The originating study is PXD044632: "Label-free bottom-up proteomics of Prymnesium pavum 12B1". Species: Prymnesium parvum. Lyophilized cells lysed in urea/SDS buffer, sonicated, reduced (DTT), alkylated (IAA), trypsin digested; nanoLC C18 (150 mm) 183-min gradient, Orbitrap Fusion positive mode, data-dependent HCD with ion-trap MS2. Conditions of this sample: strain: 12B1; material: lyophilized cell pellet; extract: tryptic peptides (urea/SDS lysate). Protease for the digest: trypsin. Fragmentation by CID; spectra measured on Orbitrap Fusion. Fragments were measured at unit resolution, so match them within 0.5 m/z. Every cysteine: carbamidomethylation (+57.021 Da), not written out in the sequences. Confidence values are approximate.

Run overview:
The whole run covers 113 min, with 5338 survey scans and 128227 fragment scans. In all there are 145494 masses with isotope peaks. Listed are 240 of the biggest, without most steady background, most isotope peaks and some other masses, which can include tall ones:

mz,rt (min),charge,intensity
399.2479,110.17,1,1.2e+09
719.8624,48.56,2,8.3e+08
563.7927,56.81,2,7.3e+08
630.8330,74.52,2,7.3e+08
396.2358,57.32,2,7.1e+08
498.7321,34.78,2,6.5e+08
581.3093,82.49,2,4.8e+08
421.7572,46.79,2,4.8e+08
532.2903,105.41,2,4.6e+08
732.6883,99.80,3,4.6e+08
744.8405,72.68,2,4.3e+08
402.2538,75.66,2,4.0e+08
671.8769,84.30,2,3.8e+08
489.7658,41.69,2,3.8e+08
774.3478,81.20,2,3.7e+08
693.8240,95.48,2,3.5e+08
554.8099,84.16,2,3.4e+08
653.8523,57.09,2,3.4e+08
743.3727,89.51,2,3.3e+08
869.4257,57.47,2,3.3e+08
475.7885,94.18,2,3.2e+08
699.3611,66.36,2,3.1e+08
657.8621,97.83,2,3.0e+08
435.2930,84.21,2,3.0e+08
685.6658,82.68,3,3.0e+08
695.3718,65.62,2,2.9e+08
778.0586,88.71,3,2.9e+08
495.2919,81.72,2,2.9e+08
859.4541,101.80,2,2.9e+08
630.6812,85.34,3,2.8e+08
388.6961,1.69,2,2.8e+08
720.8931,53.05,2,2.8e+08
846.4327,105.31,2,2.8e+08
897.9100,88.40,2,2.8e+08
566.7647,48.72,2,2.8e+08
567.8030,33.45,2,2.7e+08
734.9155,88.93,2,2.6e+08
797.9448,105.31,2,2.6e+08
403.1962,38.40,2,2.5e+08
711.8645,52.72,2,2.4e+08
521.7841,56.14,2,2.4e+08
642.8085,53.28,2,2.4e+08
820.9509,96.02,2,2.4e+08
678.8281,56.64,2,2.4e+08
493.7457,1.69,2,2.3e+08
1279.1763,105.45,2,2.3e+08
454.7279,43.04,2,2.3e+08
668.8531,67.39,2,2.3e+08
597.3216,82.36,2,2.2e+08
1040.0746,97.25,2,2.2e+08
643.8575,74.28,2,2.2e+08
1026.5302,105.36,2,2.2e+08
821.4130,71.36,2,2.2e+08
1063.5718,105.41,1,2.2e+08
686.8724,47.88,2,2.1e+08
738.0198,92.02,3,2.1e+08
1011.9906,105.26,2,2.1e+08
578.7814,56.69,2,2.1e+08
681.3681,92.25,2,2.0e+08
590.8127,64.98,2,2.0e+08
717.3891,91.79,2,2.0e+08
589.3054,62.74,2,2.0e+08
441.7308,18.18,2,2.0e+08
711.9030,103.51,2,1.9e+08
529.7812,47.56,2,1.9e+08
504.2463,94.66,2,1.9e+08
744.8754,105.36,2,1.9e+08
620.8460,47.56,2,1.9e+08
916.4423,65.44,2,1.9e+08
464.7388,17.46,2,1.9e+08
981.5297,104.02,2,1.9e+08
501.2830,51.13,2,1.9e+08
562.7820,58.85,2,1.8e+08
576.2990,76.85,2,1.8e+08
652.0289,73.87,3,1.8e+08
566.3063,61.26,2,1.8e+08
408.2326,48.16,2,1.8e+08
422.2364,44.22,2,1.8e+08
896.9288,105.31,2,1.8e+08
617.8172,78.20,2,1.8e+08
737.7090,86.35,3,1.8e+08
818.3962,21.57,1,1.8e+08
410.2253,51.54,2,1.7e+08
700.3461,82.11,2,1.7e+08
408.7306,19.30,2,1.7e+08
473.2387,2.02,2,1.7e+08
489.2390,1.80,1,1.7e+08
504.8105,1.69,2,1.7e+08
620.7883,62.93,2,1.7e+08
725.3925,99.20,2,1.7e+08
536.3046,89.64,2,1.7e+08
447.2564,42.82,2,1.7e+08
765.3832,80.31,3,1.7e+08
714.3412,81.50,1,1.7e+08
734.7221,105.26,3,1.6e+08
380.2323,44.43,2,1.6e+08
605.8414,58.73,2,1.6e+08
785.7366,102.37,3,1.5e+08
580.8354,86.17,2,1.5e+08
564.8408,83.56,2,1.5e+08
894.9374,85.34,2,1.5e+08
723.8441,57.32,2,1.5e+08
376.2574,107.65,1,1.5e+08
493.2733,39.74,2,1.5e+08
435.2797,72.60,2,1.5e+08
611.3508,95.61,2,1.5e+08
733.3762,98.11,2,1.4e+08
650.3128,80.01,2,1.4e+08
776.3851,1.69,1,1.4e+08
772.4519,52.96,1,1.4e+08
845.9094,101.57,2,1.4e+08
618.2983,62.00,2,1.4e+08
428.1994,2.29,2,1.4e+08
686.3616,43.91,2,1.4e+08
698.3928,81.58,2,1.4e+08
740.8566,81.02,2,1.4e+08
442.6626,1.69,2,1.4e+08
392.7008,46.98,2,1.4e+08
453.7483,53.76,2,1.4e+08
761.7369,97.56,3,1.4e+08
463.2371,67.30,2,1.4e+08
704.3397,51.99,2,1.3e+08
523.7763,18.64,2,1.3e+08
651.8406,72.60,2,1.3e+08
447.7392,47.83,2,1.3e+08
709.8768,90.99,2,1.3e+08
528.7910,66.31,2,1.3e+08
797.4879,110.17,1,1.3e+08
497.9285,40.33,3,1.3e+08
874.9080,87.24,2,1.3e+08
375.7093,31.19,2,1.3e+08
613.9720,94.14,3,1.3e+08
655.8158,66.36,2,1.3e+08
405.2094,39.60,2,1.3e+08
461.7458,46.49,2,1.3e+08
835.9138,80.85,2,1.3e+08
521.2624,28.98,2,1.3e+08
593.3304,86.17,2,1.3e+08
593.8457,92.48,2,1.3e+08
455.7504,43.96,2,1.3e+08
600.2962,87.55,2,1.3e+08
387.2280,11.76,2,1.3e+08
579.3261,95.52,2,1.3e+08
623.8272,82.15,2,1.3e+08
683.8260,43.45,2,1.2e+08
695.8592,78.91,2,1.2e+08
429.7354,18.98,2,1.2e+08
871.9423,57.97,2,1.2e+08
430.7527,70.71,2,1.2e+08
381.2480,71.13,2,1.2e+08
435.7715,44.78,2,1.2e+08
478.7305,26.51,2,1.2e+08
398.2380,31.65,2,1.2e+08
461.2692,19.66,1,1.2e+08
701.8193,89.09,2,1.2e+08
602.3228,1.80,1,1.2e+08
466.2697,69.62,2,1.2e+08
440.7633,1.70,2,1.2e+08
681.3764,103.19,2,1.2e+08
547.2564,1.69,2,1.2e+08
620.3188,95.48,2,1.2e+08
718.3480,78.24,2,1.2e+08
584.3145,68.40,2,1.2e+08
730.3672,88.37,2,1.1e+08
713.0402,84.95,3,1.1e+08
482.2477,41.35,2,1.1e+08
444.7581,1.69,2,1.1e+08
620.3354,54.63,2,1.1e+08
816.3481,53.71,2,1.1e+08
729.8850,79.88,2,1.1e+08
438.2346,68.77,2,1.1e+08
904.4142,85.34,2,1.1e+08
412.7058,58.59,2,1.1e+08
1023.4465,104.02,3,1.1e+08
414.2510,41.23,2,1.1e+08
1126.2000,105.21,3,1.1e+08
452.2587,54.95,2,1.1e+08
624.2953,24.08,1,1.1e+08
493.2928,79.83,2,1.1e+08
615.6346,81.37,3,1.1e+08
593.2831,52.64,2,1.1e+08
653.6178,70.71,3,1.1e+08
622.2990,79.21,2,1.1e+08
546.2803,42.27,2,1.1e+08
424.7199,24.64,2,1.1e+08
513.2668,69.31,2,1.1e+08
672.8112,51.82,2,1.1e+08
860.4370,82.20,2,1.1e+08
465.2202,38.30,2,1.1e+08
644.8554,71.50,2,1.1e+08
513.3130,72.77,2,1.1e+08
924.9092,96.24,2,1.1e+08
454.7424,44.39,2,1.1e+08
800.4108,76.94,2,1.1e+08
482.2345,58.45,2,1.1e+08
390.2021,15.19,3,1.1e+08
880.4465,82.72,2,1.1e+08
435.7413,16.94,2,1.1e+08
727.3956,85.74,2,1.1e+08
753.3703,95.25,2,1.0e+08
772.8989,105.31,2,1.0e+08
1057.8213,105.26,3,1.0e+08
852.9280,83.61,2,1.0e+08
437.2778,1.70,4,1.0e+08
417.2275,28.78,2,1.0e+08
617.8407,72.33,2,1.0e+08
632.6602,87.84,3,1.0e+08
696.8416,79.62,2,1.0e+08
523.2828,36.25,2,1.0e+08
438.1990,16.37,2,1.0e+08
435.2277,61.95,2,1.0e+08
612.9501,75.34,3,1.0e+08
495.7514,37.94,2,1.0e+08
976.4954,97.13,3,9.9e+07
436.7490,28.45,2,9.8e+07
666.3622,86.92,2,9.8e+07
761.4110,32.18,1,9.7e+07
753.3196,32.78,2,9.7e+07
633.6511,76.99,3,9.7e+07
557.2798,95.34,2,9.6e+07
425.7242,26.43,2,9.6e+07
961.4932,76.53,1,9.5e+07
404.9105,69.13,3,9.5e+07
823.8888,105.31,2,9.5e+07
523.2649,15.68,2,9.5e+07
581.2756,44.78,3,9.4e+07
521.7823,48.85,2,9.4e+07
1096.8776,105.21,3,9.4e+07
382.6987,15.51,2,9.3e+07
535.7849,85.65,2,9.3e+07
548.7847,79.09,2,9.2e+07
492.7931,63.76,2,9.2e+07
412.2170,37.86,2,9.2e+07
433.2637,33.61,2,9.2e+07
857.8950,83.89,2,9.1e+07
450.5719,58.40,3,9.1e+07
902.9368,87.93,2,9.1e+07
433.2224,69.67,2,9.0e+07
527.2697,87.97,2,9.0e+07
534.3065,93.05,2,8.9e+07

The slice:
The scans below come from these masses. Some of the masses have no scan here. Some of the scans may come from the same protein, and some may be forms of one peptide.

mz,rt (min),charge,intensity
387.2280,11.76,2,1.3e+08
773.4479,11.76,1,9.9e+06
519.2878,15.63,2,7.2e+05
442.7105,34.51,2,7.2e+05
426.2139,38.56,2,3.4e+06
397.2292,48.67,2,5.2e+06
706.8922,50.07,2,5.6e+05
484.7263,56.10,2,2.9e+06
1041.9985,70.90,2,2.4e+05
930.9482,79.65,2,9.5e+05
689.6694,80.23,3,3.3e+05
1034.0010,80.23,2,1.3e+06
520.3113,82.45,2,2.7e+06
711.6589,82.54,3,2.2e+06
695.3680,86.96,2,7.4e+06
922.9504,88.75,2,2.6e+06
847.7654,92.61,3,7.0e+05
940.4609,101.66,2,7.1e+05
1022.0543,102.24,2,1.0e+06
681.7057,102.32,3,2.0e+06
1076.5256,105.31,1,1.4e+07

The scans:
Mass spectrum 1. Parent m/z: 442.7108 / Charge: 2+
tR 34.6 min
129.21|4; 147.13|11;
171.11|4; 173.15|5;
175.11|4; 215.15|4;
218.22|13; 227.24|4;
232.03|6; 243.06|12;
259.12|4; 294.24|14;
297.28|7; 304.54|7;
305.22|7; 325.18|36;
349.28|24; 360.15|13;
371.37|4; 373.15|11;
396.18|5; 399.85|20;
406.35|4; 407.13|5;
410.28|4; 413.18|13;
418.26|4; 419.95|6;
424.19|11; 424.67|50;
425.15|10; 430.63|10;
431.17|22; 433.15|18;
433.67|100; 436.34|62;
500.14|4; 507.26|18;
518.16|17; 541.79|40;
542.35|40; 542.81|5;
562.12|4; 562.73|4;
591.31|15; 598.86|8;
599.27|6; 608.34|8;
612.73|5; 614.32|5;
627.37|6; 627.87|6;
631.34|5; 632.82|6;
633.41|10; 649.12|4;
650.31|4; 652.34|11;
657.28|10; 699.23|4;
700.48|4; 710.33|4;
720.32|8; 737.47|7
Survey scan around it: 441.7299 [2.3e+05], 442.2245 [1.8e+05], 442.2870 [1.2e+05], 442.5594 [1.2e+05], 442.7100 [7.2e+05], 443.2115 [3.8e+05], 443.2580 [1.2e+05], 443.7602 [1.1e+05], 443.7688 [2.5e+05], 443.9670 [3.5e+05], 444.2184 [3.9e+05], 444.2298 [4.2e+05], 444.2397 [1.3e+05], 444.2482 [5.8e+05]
Top hit: EFTASMAK
Chance of being right: 0.98
Protein: EF-hand domain-containing protein (AB1Y20_002503, A0AB34J852)
Annotated peaks: 433.67 [precursor-H2O^2], 436.34 [y4], 349.28 [y3], 431.17 [b4-H2O], 507.26 [y5], 591.31 [y6-NH3], 218.22 [y2], 360.15 [b3-H2O], 147.13 [y1], 608.34 [y6], 720.32 [b7-H2O], 737.47 [y7-H2O], 259.12 [b2-H2O], 129.21 [y1-H2O], 418.26 [y4-H2O], 710.33 [a7]

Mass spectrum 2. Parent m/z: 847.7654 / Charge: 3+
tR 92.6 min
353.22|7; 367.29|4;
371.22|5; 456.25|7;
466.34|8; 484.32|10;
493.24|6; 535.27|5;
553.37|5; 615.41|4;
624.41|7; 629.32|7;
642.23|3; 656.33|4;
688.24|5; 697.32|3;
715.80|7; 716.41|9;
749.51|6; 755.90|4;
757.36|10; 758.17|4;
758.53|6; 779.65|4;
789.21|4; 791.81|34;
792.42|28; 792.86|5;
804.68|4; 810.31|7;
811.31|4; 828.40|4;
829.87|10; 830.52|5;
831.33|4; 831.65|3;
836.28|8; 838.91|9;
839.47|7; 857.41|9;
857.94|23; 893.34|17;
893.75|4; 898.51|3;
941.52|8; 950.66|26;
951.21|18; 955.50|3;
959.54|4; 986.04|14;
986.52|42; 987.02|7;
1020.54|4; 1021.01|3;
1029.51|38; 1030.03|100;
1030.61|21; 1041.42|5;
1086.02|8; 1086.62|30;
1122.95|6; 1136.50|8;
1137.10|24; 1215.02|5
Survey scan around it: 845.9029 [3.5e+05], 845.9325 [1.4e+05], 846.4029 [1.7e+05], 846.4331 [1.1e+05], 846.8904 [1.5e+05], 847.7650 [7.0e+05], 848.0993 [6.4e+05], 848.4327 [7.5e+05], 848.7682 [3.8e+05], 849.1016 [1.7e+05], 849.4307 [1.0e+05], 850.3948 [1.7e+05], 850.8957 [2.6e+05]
Top hit: IGVTLSADAMPLDQEERLEAVQR
Chance of being right: 0.99
Protein: Mg-protoporphyrin IX chelatase (AB1Y20_000090, A0AB34K4W5)
Annotated peaks: 1029.51 [y18^2], 791.81 [y13^2], 950.66 [y16^2], 893.34 [y15^2], 986.04 [y17^2], 757.36 [b8], 484.32 [b5], 857.41 [y14^2], 836.28 [b16^2], 466.34 [b5-H2O], 1086.02 [y19^2], 353.22 [b4-H2O], 624.41 [b7-H2O], 553.37 [b6-H2O], 371.22 [b4], 758.17 [b8 13C], 959.54 [b10], 828.40 [b9], 642.23 [b7]

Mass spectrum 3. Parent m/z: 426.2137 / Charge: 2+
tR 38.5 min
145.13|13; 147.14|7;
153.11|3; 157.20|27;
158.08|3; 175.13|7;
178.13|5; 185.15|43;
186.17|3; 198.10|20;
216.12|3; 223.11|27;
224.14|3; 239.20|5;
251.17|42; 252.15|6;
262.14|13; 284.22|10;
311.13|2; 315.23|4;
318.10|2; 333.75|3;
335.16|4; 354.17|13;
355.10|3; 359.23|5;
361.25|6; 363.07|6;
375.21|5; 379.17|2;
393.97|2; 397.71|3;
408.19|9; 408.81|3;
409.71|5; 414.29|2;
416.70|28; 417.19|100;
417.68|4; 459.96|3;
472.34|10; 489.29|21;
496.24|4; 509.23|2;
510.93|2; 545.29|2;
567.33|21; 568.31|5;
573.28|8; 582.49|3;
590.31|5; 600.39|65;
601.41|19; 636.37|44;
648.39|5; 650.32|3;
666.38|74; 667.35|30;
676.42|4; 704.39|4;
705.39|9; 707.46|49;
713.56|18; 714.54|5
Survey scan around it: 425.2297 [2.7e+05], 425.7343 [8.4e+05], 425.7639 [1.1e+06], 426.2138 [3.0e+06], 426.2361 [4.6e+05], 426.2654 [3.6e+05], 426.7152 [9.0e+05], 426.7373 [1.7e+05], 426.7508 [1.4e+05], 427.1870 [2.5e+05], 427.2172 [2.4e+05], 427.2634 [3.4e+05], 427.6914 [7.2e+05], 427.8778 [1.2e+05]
Top hit: GSAFNIDK
Chance of being right: 0.99
Protein: Mg-protoporphyrin IX chelatase (AB1Y20_000090, A0AB34K4W5)
Annotated peaks: 417.19 [precursor-H2O^2], 707.46 [y6], 636.37 [y5], 489.29 [y4], 198.10 [b3-H2O], 262.14 [y2], 145.13 [b2], 354.17 [y6^2], 472.34 [y4-NH3], 705.39 [b7], 573.28 [b6-NH3], 147.14 [y1], 590.31 [b6], 375.21 [y3], 216.12 [b3]

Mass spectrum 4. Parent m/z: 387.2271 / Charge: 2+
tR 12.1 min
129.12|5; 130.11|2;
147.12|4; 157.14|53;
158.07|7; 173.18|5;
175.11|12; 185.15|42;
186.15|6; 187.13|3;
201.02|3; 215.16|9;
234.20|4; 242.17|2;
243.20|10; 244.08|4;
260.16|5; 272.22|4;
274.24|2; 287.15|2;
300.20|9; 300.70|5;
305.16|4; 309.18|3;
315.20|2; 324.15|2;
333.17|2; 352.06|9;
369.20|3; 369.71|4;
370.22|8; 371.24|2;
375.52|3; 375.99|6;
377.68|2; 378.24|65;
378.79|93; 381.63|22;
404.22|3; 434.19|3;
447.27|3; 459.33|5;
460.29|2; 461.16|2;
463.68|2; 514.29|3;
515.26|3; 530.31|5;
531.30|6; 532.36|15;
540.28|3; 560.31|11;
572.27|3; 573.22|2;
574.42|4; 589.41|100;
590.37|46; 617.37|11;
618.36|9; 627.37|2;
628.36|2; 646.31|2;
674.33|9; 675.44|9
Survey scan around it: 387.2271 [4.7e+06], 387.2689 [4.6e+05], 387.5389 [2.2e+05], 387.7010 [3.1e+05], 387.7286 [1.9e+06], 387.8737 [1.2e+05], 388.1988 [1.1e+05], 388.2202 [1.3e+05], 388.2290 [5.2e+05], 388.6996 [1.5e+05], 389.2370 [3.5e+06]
Top hit: AIGQVASK
Chance of being right: 0.99
Protein: Mg-protoporphyrin IX chelatase (AB1Y20_000090, A0AB34K4W5)
Annotated peaks: 589.41 [y6], 378.24 [precursor-H2O^2], 157.14 [a2], 590.37 [y6 13C], 185.15 [b2], 532.36 [y5], 352.06 [y7^2 or b4-H2O], 370.22 [b4], 129.12 [y1-H2O], 234.20 [y2], 305.16 [y3], 147.12 [y1], 404.22 [y4], 514.29 [y5-H2O], 540.28 [b6], 627.37 [b7], 242.17 [b3], 371.24 [b4 13C]

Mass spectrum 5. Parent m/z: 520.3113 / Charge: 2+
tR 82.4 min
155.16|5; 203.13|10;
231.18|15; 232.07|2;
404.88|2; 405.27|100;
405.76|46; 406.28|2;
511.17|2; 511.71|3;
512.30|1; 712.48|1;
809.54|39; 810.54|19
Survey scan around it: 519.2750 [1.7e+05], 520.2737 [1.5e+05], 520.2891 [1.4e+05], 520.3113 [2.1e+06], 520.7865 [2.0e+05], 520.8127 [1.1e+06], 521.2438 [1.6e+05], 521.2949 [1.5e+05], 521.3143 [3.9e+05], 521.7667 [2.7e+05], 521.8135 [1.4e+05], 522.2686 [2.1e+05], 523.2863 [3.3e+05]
Top hit: VMPPIEIIK
Chance of being right: 0.90
Protein: Mg-protoporphyrin IX chelatase (AB1Y20_000090, A0AB34K4W5)
Annotated peaks: 405.27 [y7^2], 809.54 [y7], 810.54 [y7 13C], 231.18 [b2], 203.13 [a2], 712.48 [y6]

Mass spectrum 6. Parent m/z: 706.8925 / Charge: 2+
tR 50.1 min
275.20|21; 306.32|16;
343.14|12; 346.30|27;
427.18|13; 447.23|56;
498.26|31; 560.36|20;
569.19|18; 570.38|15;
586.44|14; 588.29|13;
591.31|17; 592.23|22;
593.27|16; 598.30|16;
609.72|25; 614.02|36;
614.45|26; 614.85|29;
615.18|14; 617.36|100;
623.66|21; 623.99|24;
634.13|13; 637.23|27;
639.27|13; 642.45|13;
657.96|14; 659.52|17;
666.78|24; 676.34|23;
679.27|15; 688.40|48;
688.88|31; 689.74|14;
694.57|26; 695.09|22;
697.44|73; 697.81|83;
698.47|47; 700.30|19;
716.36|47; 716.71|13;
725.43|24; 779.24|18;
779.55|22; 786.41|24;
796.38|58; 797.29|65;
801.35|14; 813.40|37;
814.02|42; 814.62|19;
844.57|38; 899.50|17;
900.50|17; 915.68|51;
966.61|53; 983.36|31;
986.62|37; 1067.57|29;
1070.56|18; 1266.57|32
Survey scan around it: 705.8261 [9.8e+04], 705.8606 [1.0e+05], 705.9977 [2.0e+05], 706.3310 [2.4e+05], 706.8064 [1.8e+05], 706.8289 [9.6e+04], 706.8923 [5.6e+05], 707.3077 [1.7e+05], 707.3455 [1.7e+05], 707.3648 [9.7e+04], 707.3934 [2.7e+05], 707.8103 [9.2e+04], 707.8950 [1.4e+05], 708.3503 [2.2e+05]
Top hit: ALNQAAQVGLTAQK
Chance of being right: 0.99
Protein: Mg-protoporphyrin IX chelatase (AB1Y20_000090, A0AB34K4W5)
Annotated peaks: 617.36 [y6], 697.81 [precursor-H2O^2], 697.44 [b7], 796.38 [b8], 447.23 [y4], 966.61 [b10], 915.68 [y9], 716.36 [y7], 844.57 [y8], 986.62 [y10], 1266.57 [b13], 498.26 [b5], 1067.57 [b11], 346.30 [y3], 275.20 [y2], 560.36 [y5], 569.19 [b6], 427.18 [b4]

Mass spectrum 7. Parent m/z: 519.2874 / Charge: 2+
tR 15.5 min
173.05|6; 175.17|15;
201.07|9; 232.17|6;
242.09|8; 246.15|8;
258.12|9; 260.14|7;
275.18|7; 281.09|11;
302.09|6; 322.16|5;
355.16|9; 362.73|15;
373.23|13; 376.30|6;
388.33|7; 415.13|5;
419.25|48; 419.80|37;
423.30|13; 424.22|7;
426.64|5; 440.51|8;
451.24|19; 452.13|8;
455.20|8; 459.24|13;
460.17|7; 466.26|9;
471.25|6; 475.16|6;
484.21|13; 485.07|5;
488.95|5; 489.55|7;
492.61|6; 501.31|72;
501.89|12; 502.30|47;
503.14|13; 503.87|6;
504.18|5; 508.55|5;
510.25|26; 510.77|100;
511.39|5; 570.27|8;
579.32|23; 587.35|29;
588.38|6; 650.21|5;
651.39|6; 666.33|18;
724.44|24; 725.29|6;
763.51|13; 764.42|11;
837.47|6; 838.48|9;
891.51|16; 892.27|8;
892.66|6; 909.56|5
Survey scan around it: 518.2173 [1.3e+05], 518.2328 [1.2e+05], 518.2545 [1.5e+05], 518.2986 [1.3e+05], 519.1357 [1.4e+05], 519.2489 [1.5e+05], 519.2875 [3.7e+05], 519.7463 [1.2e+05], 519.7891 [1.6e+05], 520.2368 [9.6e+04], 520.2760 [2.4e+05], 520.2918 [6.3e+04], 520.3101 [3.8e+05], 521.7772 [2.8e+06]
Top hit: AELHQALQK
Chance of being right: 0.99
Protein: EF-hand domain-containing protein (AB1Y20_002503, A0AB34J852)
Annotated peaks: 510.77 [precursor-H2O^2], 419.25 [y7^2], 587.35 [y5], 724.44 [y6], 579.32 [b5], 451.24 [b4], 891.51 [b8], 362.73 [y6^2], 459.24 [y4], 763.51 [b7], 423.30 [a4], 201.07 [b2], 258.12 [y2-NH3], 570.27 [y5-NH3], 452.13 [b4 13C], 388.33 [y3], 275.18 [y2], 725.29 [y6 13C], 173.05 [a2], 588.38 [y5 13C], 837.47 [y7], 650.21 [b6]

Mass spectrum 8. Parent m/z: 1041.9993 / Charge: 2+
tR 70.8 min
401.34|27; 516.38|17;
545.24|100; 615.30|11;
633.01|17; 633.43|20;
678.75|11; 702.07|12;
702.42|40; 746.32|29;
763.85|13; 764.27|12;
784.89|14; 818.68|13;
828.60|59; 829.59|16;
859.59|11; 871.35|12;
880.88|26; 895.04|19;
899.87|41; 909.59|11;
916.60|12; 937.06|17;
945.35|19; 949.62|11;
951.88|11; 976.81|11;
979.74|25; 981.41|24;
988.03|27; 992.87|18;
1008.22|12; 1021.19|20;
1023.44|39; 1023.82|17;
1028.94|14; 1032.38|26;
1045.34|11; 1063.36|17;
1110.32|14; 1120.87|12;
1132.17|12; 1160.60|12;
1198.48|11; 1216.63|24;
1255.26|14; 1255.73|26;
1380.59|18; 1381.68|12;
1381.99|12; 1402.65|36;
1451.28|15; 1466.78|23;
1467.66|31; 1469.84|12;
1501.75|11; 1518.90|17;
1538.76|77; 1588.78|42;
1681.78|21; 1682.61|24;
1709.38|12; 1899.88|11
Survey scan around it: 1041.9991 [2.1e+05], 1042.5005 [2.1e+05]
Top hit: ANVPLSVSVGESDPDAPPM(+15.99)GK
Chance of being right: 0.90
Protein: Mg-protoporphyrin IX chelatase (AB1Y20_000090, A0AB34K4W5)
Annotated peaks: 545.24 [y5], 1538.76 [b16], 828.60 [y8], 1588.78 [y16], 899.87 [y18^2], 1402.65 [y14], 1467.66 [b15], 1255.73 [b13], 1216.63 [y12], 829.59 [y8 13C], 702.07 [y14^2], 949.62 [y19^2], 1501.75 [y15], 1198.48 [y12-H2O]

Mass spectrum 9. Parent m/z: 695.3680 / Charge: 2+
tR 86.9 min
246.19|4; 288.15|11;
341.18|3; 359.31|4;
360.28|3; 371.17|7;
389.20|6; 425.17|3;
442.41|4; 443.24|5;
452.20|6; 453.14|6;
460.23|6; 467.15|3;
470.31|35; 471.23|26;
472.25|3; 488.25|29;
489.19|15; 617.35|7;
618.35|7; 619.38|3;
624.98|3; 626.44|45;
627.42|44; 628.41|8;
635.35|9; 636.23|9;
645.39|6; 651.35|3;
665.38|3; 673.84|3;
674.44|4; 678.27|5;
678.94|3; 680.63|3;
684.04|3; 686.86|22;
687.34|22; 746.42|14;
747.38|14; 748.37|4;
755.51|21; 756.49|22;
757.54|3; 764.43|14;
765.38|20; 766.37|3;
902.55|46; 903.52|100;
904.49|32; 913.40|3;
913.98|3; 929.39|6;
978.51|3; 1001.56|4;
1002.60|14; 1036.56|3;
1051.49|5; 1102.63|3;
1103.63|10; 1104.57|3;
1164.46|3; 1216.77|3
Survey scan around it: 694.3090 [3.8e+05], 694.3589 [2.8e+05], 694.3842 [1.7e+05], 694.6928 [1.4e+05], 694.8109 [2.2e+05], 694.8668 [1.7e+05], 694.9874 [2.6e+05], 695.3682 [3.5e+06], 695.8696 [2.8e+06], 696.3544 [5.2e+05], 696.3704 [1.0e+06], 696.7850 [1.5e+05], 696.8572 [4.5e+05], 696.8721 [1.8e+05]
Top hit: TGETVFEPGLLAR
Chance of being right: 0.99
Protein: Mg-protoporphyrin IX chelatase (AB1Y20_000090, A0AB34K4W5)
Annotated peaks: 902.55 [y8], 626.44 [y6], 470.31 [b5-H2O], 488.25 [b5], 687.34 [precursor-NH3^2], 755.51 [y7], 764.43 [b7], 746.42 [b7-H2O], 288.15 [b3], 635.35 [b6], 617.35 [b6-H2O], 371.17 [b4-H2O], 389.20 [b4], 460.23 [a5], 246.19 [y2], 1001.56 [y9], 359.31 [y3], 1102.63 [y10], 341.18 [y3-H2O]

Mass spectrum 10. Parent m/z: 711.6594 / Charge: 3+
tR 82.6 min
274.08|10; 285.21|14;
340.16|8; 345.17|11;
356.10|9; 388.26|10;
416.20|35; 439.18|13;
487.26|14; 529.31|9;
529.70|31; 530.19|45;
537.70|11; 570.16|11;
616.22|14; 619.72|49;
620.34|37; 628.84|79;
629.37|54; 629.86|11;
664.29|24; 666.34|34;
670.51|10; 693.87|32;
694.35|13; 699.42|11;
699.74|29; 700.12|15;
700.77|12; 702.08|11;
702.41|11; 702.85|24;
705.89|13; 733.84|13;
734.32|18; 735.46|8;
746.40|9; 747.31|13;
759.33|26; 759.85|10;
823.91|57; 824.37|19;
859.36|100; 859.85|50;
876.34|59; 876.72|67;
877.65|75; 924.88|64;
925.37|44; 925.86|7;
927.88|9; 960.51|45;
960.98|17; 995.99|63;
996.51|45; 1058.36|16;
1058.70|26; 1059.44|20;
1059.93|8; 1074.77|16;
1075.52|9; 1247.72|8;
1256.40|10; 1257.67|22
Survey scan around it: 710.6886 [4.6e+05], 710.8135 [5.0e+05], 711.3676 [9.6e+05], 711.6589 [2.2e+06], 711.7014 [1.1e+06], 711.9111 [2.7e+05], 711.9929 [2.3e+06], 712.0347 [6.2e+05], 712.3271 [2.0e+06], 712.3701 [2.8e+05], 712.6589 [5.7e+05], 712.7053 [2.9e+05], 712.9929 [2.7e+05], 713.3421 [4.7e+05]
Top hit: AAAAMAEMEAMEAGGATAHTIK
Chance of being right: 0.90
Protein: Mg-protoporphyrin IX chelatase (AB1Y20_000090, A0AB34K4W5)
Annotated peaks: 859.36 [y17^2], 924.88 [y18^2], 995.99 [y20^2], 876.34 [b9], 823.91 [y16^2], 629.37 [y13^2], 960.51 [y19^2], 416.20 [b5], 693.87 [y14^2], 759.33 [y15^2], 1257.67 [y13], 285.21 [b4], 487.26 [b6], 616.22 [b7], 747.31 [b8], 705.89 [precursor-H2O^3], 670.51 [y6]

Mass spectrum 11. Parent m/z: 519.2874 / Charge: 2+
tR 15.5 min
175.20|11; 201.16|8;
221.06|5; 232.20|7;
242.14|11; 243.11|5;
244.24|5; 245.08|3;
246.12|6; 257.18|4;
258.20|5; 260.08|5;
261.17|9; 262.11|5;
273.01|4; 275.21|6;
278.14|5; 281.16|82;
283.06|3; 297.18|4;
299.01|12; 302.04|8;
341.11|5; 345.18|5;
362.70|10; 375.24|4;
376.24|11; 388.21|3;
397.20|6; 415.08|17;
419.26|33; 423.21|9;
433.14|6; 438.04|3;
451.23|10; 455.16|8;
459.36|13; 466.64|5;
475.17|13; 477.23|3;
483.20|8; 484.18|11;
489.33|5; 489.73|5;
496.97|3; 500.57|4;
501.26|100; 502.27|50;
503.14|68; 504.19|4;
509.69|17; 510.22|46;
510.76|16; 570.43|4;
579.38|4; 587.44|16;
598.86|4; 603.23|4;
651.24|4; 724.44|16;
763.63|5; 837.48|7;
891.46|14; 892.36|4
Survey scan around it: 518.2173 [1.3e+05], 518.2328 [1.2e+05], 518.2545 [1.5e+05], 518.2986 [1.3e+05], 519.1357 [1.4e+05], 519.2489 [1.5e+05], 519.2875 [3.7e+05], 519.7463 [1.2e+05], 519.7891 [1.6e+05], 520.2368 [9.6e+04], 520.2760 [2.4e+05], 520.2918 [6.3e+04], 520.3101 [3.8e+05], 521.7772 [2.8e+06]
Same precursor as scan 7 and at about the same time. The peaks in common include that scan's y2, y3, y4, y5, y6, y6^2, y7 and y7^2.
Top hit: AELHQALQK
Chance of being right: 0.99
Protein: EF-hand domain-containing protein (AB1Y20_002503, A0AB34J852)
Annotated peaks: 510.22 [precursor-H2O^2], 419.26 [y7^2], 587.44 [y5], 724.44 [y6], 891.46 [b8], 459.36 [y4], 451.23 [b4], 362.70 [y6^2], 201.16 [b2], 837.48 [y7], 275.21 [y2], 258.20 [y2-NH3], 579.38 [b5], 257.18 [y2-H2O], 570.43 [y5-NH3], 892.36 [b8 13C], 388.21 [y3]

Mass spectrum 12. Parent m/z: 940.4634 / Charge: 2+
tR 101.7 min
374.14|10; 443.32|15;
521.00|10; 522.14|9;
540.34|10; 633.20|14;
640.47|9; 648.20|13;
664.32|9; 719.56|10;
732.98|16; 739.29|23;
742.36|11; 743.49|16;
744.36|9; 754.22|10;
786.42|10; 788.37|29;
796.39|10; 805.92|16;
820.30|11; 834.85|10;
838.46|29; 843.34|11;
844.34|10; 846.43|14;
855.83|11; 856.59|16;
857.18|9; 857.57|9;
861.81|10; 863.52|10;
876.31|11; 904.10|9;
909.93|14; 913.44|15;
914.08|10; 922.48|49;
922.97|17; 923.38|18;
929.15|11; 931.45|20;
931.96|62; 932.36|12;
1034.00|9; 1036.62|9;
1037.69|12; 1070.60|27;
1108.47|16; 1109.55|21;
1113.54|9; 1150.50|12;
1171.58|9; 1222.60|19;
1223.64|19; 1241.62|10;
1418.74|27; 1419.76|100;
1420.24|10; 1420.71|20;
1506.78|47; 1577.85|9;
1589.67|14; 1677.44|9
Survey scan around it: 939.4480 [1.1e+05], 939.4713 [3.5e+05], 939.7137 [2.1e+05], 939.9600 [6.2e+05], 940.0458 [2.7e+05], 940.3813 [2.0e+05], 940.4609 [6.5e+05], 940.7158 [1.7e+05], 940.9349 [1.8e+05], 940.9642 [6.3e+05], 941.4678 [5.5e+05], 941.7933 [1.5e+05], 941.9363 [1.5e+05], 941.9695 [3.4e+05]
Top hit: no peptide assigned

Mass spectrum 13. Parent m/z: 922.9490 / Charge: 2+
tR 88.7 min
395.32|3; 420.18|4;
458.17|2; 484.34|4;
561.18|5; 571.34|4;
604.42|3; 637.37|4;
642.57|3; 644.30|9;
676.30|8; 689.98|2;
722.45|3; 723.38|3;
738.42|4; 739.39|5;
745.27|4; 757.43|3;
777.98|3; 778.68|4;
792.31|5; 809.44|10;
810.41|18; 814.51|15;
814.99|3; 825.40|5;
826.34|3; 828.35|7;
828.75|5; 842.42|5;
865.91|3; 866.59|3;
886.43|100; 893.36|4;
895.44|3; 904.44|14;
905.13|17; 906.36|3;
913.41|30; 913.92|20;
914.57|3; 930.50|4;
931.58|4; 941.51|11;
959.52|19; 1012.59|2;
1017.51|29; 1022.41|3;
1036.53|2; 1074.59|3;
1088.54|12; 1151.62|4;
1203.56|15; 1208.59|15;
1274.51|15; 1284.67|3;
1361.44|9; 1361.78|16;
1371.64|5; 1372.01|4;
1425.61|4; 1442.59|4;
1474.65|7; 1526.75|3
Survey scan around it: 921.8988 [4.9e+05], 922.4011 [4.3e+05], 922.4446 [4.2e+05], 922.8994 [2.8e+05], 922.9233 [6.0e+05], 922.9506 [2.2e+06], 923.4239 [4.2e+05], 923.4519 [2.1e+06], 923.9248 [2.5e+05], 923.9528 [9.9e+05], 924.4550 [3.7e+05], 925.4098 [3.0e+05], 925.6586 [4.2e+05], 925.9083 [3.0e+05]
Against scan 2, this peptide measures about 696.39 Da lighter. Shared peaks include scan 2's b5, b8, b9 and b10.
Top hit: IGVTLSADAMPLDQEER
Chance of being right: 0.99
Protein: Mg-protoporphyrin IX chelatase (AB1Y20_000090, A0AB34K4W5)
Annotated peaks: 886.43 [y7], 1017.51 [y8], 913.92 [precursor-H2O^2], 959.52 [b10], 810.41 [b9-H2O], 1361.78 [y12], 1203.56 [y10], 1274.51 [y11], 1088.54 [y9], 941.51 [b10-H2O], 676.30 [y5], 1474.65 [y13], 828.35 [b9], 739.39 [b8-H2O], 561.18 [y4], 1151.62 [b12-H2O], 571.34 [b6], 484.34 [b5], 757.43 [b8], 1284.67 [b13], 866.59 [y16^2]

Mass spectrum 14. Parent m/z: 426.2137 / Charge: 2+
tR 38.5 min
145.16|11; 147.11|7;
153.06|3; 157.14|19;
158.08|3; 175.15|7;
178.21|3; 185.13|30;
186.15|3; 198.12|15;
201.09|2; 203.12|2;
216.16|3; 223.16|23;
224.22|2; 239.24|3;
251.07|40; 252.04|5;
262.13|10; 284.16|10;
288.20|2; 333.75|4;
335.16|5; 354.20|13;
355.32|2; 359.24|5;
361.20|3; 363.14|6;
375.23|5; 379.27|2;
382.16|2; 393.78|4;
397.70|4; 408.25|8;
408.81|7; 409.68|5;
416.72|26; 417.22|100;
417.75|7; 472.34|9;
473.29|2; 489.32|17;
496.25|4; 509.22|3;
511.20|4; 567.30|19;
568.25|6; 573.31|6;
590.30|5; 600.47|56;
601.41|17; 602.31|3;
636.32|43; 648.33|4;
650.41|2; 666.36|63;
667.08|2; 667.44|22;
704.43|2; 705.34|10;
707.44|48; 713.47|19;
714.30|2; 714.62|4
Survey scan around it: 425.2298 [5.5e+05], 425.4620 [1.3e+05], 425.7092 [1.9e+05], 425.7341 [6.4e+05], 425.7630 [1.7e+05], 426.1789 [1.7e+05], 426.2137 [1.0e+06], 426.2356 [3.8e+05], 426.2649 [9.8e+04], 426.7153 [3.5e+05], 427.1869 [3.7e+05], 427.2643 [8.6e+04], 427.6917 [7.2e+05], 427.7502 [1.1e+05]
Same precursor as scan 3 and at about the same time. Shared peaks include scan 3's b7, y1, y2, y3, y4, y5, y6 and y6^2.
Top hit: GSAFNIDK
Chance of being right: 0.99
Protein: Mg-protoporphyrin IX chelatase (AB1Y20_000090, A0AB34K4W5)
Annotated peaks: 417.22 [precursor-H2O^2], 707.44 [y6], 636.32 [y5], 489.32 [y4], 198.12 [b3-H2O], 354.20 [y6^2], 145.16 [b2], 705.34 [b7], 262.13 [y2], 472.34 [y4-NH3], 147.11 [y1], 363.14 [b4], 573.31 [b6-NH3], 590.30 [b6], 335.16 [a4], 375.23 [y3], 216.16 [b3], 473.29 [y4-NH3 13C]

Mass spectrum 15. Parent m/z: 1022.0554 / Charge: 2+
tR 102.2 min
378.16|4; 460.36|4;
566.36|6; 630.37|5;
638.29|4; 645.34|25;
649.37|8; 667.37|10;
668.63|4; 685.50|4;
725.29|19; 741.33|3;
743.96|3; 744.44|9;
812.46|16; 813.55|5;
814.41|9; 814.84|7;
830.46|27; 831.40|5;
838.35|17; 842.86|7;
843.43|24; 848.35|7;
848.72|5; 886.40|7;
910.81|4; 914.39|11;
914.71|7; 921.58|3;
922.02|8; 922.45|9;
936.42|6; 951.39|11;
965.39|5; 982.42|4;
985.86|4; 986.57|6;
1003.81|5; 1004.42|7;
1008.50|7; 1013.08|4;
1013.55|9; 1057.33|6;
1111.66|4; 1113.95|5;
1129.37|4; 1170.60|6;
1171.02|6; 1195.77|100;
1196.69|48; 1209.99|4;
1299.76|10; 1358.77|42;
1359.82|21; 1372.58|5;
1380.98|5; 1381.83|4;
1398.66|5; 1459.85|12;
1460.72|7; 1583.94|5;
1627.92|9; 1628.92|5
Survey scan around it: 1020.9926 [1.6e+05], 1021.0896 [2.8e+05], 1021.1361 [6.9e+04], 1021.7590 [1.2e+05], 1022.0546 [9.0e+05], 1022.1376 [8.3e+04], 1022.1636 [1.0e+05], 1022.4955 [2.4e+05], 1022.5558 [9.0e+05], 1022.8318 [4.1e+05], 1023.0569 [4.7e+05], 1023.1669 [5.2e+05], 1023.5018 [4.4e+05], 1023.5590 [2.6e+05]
Top hit: SIASGPATYPLAAVVGQEAIK
Chance of being right: 0.99
Protein: Mg-protoporphyrin IX chelatase (AB1Y20_000090, A0AB34K4W5)
Annotated peaks: 1195.77 [y12], 1196.69 [y12 13C], 1358.77 [y13], 830.46 [b9-H2O], 645.34 [y6], 843.43 [y8], 1359.82 [y13 13C], 1459.85 [y14], 914.39 [y9], 1299.76 [b14], 667.37 [b8-H2O], 922.45 [y19^2], 744.44 [y7], 1627.92 [y16], 814.41 [y16^2], 848.35 [b9], 1460.72 [y14 13C], 566.36 [b7-H2O], 1628.92 [y16 13C], 1583.94 [b17], 1398.66 [b15], 831.40 [b9-H2O 13C], 685.50 [b8], 1013.08 [precursor-H2O^2], 1111.66 [b12-H2O], 460.36 [y4]

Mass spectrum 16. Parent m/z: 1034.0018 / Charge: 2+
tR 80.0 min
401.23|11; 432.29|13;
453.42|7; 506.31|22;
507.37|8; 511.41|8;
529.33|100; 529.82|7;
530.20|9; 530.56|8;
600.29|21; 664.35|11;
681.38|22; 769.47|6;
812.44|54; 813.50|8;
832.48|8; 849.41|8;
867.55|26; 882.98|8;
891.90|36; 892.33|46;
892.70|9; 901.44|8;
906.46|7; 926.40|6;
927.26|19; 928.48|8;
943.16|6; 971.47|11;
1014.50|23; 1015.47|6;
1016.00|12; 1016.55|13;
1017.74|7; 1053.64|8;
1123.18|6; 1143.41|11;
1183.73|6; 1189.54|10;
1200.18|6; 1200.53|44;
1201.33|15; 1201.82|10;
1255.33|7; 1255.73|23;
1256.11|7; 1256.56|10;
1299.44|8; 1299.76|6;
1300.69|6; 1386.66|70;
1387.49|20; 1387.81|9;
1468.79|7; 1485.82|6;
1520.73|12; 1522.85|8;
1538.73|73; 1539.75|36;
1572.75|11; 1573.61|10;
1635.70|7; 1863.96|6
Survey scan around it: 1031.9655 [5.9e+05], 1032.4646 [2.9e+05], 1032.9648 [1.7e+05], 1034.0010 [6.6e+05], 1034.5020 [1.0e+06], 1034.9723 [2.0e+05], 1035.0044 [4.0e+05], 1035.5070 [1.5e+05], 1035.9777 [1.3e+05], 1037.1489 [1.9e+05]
Against scan 8, the neutral mass is about 15.99 Da lighter. Recurring here: that scan's b13 and b16. Shifted by that mass: scan 8's y5 to 529.33, y8 to 812.44, y12 to 1200.53, y14 to 1386.66, y15 to 1485.82.
Top hit: ANVPLSVSVGESDPDAPPMGK
Chance of being right: 0.99
Protein: Mg-protoporphyrin IX chelatase (AB1Y20_000090, A0AB34K4W5)
Annotated peaks: 529.33 [y5], 1538.73 [b16], 1386.66 [y14], 812.44 [y8], 892.33 [y18^2], 1200.53 [y12], 1539.75 [b16 13C], 867.55 [b9], 1255.73 [b13], 1014.50 [y10], 681.38 [b7], 600.29 [y6], 1387.49 [y14 13C], 432.29 [y4], 1520.73 [b16-H2O], 1143.41 [y11], 664.35 [b7-NH3], 1572.75 [y16], 1573.61 [y16 13C], 1053.64 [b11], 849.41 [b9-H2O], 813.50 [y8 13C], 882.98 [y18-H2O^2], 1468.79 [y15-NH3], 906.46 [b10-H2O], 1635.70 [b17], 1485.82 [y15], 1015.47 [y10 13C], 1299.76 [y13]

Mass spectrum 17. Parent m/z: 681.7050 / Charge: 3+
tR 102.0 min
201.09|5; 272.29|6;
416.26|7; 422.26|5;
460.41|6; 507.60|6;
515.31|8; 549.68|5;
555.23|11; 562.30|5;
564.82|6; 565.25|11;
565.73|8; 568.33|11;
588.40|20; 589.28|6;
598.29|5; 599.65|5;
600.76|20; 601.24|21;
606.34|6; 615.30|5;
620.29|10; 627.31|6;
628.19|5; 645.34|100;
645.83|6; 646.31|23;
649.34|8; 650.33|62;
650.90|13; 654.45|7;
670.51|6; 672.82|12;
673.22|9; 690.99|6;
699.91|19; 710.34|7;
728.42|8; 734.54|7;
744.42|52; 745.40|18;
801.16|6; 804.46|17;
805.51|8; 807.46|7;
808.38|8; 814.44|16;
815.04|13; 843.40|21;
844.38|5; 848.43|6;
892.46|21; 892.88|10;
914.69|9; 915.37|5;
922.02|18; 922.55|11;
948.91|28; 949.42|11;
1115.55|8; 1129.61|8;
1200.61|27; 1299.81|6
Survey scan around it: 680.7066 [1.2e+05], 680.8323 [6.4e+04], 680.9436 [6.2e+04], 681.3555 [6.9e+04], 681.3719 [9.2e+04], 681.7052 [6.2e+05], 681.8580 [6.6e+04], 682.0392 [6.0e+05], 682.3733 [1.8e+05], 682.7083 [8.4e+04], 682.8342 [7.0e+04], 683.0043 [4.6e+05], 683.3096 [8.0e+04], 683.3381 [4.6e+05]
The same neutral mass as scan 15, in a different charge state and at about the same time. Shared peaks include scan 15's b14, y4, y6, y7, y8, y9, y16^2 and y19^2.
Top hit: SIASGPATYPLAAVVGQEAIK
Chance of being right: 0.99
Protein: Mg-protoporphyrin IX chelatase (AB1Y20_000090, A0AB34K4W5)
Annotated peaks: 645.34 [y6], 650.33 [b14^2], 744.42 [y7], 948.91 [b20^2], 1200.61 [b13], 601.24 [b13^2], 892.46 [b19^2], 843.40 [y8], 588.40 [y5], 699.91 [b15^2], 922.02 [y19^2], 745.40 [y7 13C], 814.44 [y16^2], 565.25 [b12^2], 914.69 [y9], 1129.61 [b12], 728.42 [b16^2], 416.26 [b5], 589.28 [y5 13C], 690.99 [b15-H2O^2], 460.41 [y4], 627.31 [y6-H2O], 1299.81 [b14], 848.43 [b9], 272.29 [b3], 422.26 [y8^2], 598.29 [y12^2], 844.38 [y8 13C], 201.09 [b2]

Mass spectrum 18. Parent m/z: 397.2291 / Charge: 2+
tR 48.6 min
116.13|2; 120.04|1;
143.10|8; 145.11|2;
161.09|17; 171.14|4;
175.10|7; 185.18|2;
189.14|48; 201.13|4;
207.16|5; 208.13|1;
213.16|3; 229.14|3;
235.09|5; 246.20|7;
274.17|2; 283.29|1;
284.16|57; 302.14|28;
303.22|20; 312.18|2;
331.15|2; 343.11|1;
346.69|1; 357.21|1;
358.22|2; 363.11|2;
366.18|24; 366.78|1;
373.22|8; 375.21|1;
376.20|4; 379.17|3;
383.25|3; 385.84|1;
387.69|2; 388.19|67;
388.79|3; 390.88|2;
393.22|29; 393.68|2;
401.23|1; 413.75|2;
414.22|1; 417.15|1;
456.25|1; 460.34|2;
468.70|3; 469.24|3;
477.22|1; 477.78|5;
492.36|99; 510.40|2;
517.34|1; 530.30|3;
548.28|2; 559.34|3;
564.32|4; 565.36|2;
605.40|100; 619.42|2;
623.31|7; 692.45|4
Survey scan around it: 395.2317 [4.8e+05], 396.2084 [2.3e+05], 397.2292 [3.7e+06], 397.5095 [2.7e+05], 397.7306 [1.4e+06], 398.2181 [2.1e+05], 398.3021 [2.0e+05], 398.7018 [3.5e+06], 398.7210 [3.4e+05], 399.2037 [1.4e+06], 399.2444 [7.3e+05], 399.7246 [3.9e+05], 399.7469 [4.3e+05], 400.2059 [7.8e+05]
Top hit: TSIVFAR
Chance of being right: 0.99
Protein: Mg-protoporphyrin IX chelatase (AB1Y20_000090, A0AB34K4W5)
Annotated peaks: 605.40 [y5], 492.36 [y4], 388.19 [precursor-H2O^2], 284.16 [b3-H2O], 189.14 [b2], 393.22 [y3], 302.14 [b3], 161.09 [a2], 175.10 [y1], 246.20 [y2], 171.14 [b2-H2O], 692.45 [y6], 376.20 [y3-NH3], 229.14 [y2-NH3], 383.25 [b4-H2O], 530.30 [b5-H2O], 548.28 [b5]

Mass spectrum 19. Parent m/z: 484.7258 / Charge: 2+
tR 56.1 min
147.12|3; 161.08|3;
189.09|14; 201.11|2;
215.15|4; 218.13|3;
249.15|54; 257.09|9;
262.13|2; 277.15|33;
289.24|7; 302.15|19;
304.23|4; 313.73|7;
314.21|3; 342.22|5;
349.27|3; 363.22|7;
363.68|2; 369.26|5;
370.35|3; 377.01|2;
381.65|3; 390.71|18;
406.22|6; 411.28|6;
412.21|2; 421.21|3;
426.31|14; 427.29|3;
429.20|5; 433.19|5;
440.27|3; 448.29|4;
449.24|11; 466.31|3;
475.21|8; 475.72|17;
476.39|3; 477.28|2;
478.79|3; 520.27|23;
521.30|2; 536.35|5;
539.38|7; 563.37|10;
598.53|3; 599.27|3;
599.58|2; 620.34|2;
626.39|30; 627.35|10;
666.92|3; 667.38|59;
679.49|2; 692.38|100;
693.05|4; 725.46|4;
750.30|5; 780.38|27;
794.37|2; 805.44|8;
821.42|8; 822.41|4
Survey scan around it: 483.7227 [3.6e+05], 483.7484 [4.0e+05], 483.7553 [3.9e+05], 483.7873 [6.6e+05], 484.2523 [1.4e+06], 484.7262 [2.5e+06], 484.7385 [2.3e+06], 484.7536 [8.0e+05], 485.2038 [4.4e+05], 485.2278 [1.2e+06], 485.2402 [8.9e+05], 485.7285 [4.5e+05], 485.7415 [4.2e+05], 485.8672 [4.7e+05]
Top hit: GMIFSEER
Chance of being right: 0.99
Protein: Mg-protoporphyrin IX chelatase (AB1Y20_000090, A0AB34K4W5)
Annotated peaks: 667.38 [y5], 780.38 [y6], 520.27 [y4], 302.15 [b3], 390.71 [y6^2], 475.72 [precursor-H2O^2], 189.09 [b2], 449.24 [b4], 433.19 [y3], 536.35 [b5], 304.23 [y2], 161.08 [a2], 421.21 [a4], 521.30 [y4 13C], 794.37 [b7]

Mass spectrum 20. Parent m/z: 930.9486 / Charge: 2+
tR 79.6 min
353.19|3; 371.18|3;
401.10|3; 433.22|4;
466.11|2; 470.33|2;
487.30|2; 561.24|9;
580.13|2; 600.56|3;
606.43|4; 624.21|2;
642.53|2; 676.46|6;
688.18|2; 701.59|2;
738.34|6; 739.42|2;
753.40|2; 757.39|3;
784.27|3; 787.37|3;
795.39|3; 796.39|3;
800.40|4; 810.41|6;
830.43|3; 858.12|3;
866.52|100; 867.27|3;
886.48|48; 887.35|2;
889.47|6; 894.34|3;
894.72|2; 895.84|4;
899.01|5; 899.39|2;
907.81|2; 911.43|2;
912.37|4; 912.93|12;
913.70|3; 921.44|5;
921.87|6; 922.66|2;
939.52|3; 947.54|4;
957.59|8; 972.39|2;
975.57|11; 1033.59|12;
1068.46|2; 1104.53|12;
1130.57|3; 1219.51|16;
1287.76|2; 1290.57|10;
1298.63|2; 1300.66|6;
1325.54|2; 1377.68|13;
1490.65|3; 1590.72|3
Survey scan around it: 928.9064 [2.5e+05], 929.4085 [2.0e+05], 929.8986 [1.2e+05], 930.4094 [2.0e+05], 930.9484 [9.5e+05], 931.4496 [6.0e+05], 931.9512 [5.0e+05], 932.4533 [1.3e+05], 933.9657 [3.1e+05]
Against scan 13, this peptide measures about 16.00 Da heavier. Recurring here: scan 13's b8, y4, y5 and y7. Shifted by that mass: scan 13's b10 to 975.57, b13 to 1300.66, y8 to 1033.59, y9 to 1104.53, y10 to 1219.51.
Top hit: IGVTLSADAM(+15.99)PLDQEER
Chance of being right: 0.99
Protein: Mg-protoporphyrin IX chelatase (AB1Y20_000090, A0AB34K4W5)
Annotated peaks: 886.48 [y7], 1219.51 [y10], 1377.68 [y12], 1033.59 [y8], 1104.53 [y9], 975.57 [b10], 1290.57 [y11], 561.24 [y4], 957.59 [b10-H2O], 1300.66 [b13], 676.46 [y5], 810.41 [b9-H2O], 433.22 [y3], 947.54 [a10], 796.39 [y14^2], 1490.65 [y13], 353.19 [b4-H2O], 371.18 [b4], 757.39 [b8], 642.53 [b7], 887.35 [y7 13C]

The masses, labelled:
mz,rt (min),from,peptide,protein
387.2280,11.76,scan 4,AIGQVASK,Mg-protoporphyrin IX chelatase (A0AB34K4W5)
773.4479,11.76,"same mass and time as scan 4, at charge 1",AIGQVASK,Mg-protoporphyrin IX chelatase (A0AB34K4W5)
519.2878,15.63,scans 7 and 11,AELHQALQK,EF-hand domain-containing protein (A0AB34J852)
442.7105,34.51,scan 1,EFTASMAK,EF-hand domain-containing protein (A0AB34J852)
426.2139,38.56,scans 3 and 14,GSAFNIDK,Mg-protoporphyrin IX chelatase (A0AB34K4W5)
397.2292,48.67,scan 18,TSIVFAR,Mg-protoporphyrin IX chelatase (A0AB34K4W5)
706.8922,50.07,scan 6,ALNQAAQVGLTAQK,Mg-protoporphyrin IX chelatase (A0AB34K4W5)
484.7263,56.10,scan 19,GMIFSEER,Mg-protoporphyrin IX chelatase (A0AB34K4W5)
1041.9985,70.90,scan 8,ANVPLSVSVGESDPDAPPM(+15.99)GK,Mg-protoporphyrin IX chelatase (A0AB34K4W5)
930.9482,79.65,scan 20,IGVTLSADAM(+15.99)PLDQEER,Mg-protoporphyrin IX chelatase (A0AB34K4W5)
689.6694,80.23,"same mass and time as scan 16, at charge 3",ANVPLSVSVGESDPDAPPMGK,Mg-protoporphyrin IX chelatase (A0AB34K4W5)
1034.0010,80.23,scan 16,ANVPLSVSVGESDPDAPPMGK,Mg-protoporphyrin IX chelatase (A0AB34K4W5)
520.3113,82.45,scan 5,VMPPIEIIK,Mg-protoporphyrin IX chelatase (A0AB34K4W5)
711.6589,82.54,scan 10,AAAAMAEMEAMEAGGATAHTIK,Mg-protoporphyrin IX chelatase (A0AB34K4W5)
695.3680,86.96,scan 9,TGETVFEPGLLAR,Mg-protoporphyrin IX chelatase (A0AB34K4W5)
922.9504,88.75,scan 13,IGVTLSADAMPLDQEER,Mg-protoporphyrin IX chelatase (A0AB34K4W5)
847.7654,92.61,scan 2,IGVTLSADAMPLDQEERLEAVQR,Mg-protoporphyrin IX chelatase (A0AB34K4W5)
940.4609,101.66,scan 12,no label,-
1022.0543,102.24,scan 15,SIASGPATYPLAAVVGQEAIK,Mg-protoporphyrin IX chelatase (A0AB34K4W5)
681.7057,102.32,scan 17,SIASGPATYPLAAVVGQEAIK,Mg-protoporphyrin IX chelatase (A0AB34K4W5)
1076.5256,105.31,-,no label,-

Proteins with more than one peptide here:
- Scans 1, 7 and 11: 2 peptides of EF-hand domain-containing protein (AB1Y20_002503, A0AB34J852). These scans cover residues 125-132 and 236-244 of its 283 residues.
- Scans 2, 3, 4, 5, 6, 8, 9, 10, 13, 14, 15, 16, 17, 18, 19 and 20: 12 peptides of Mg-protoporphyrin IX chelatase (AB1Y20_000090, A0AB34K4W5). These scans cover residues 60-102, 137-153, 209-221, 288-310, 334-340, 495-502, 648-661, 678-698 and 756-763 of its 770 residues.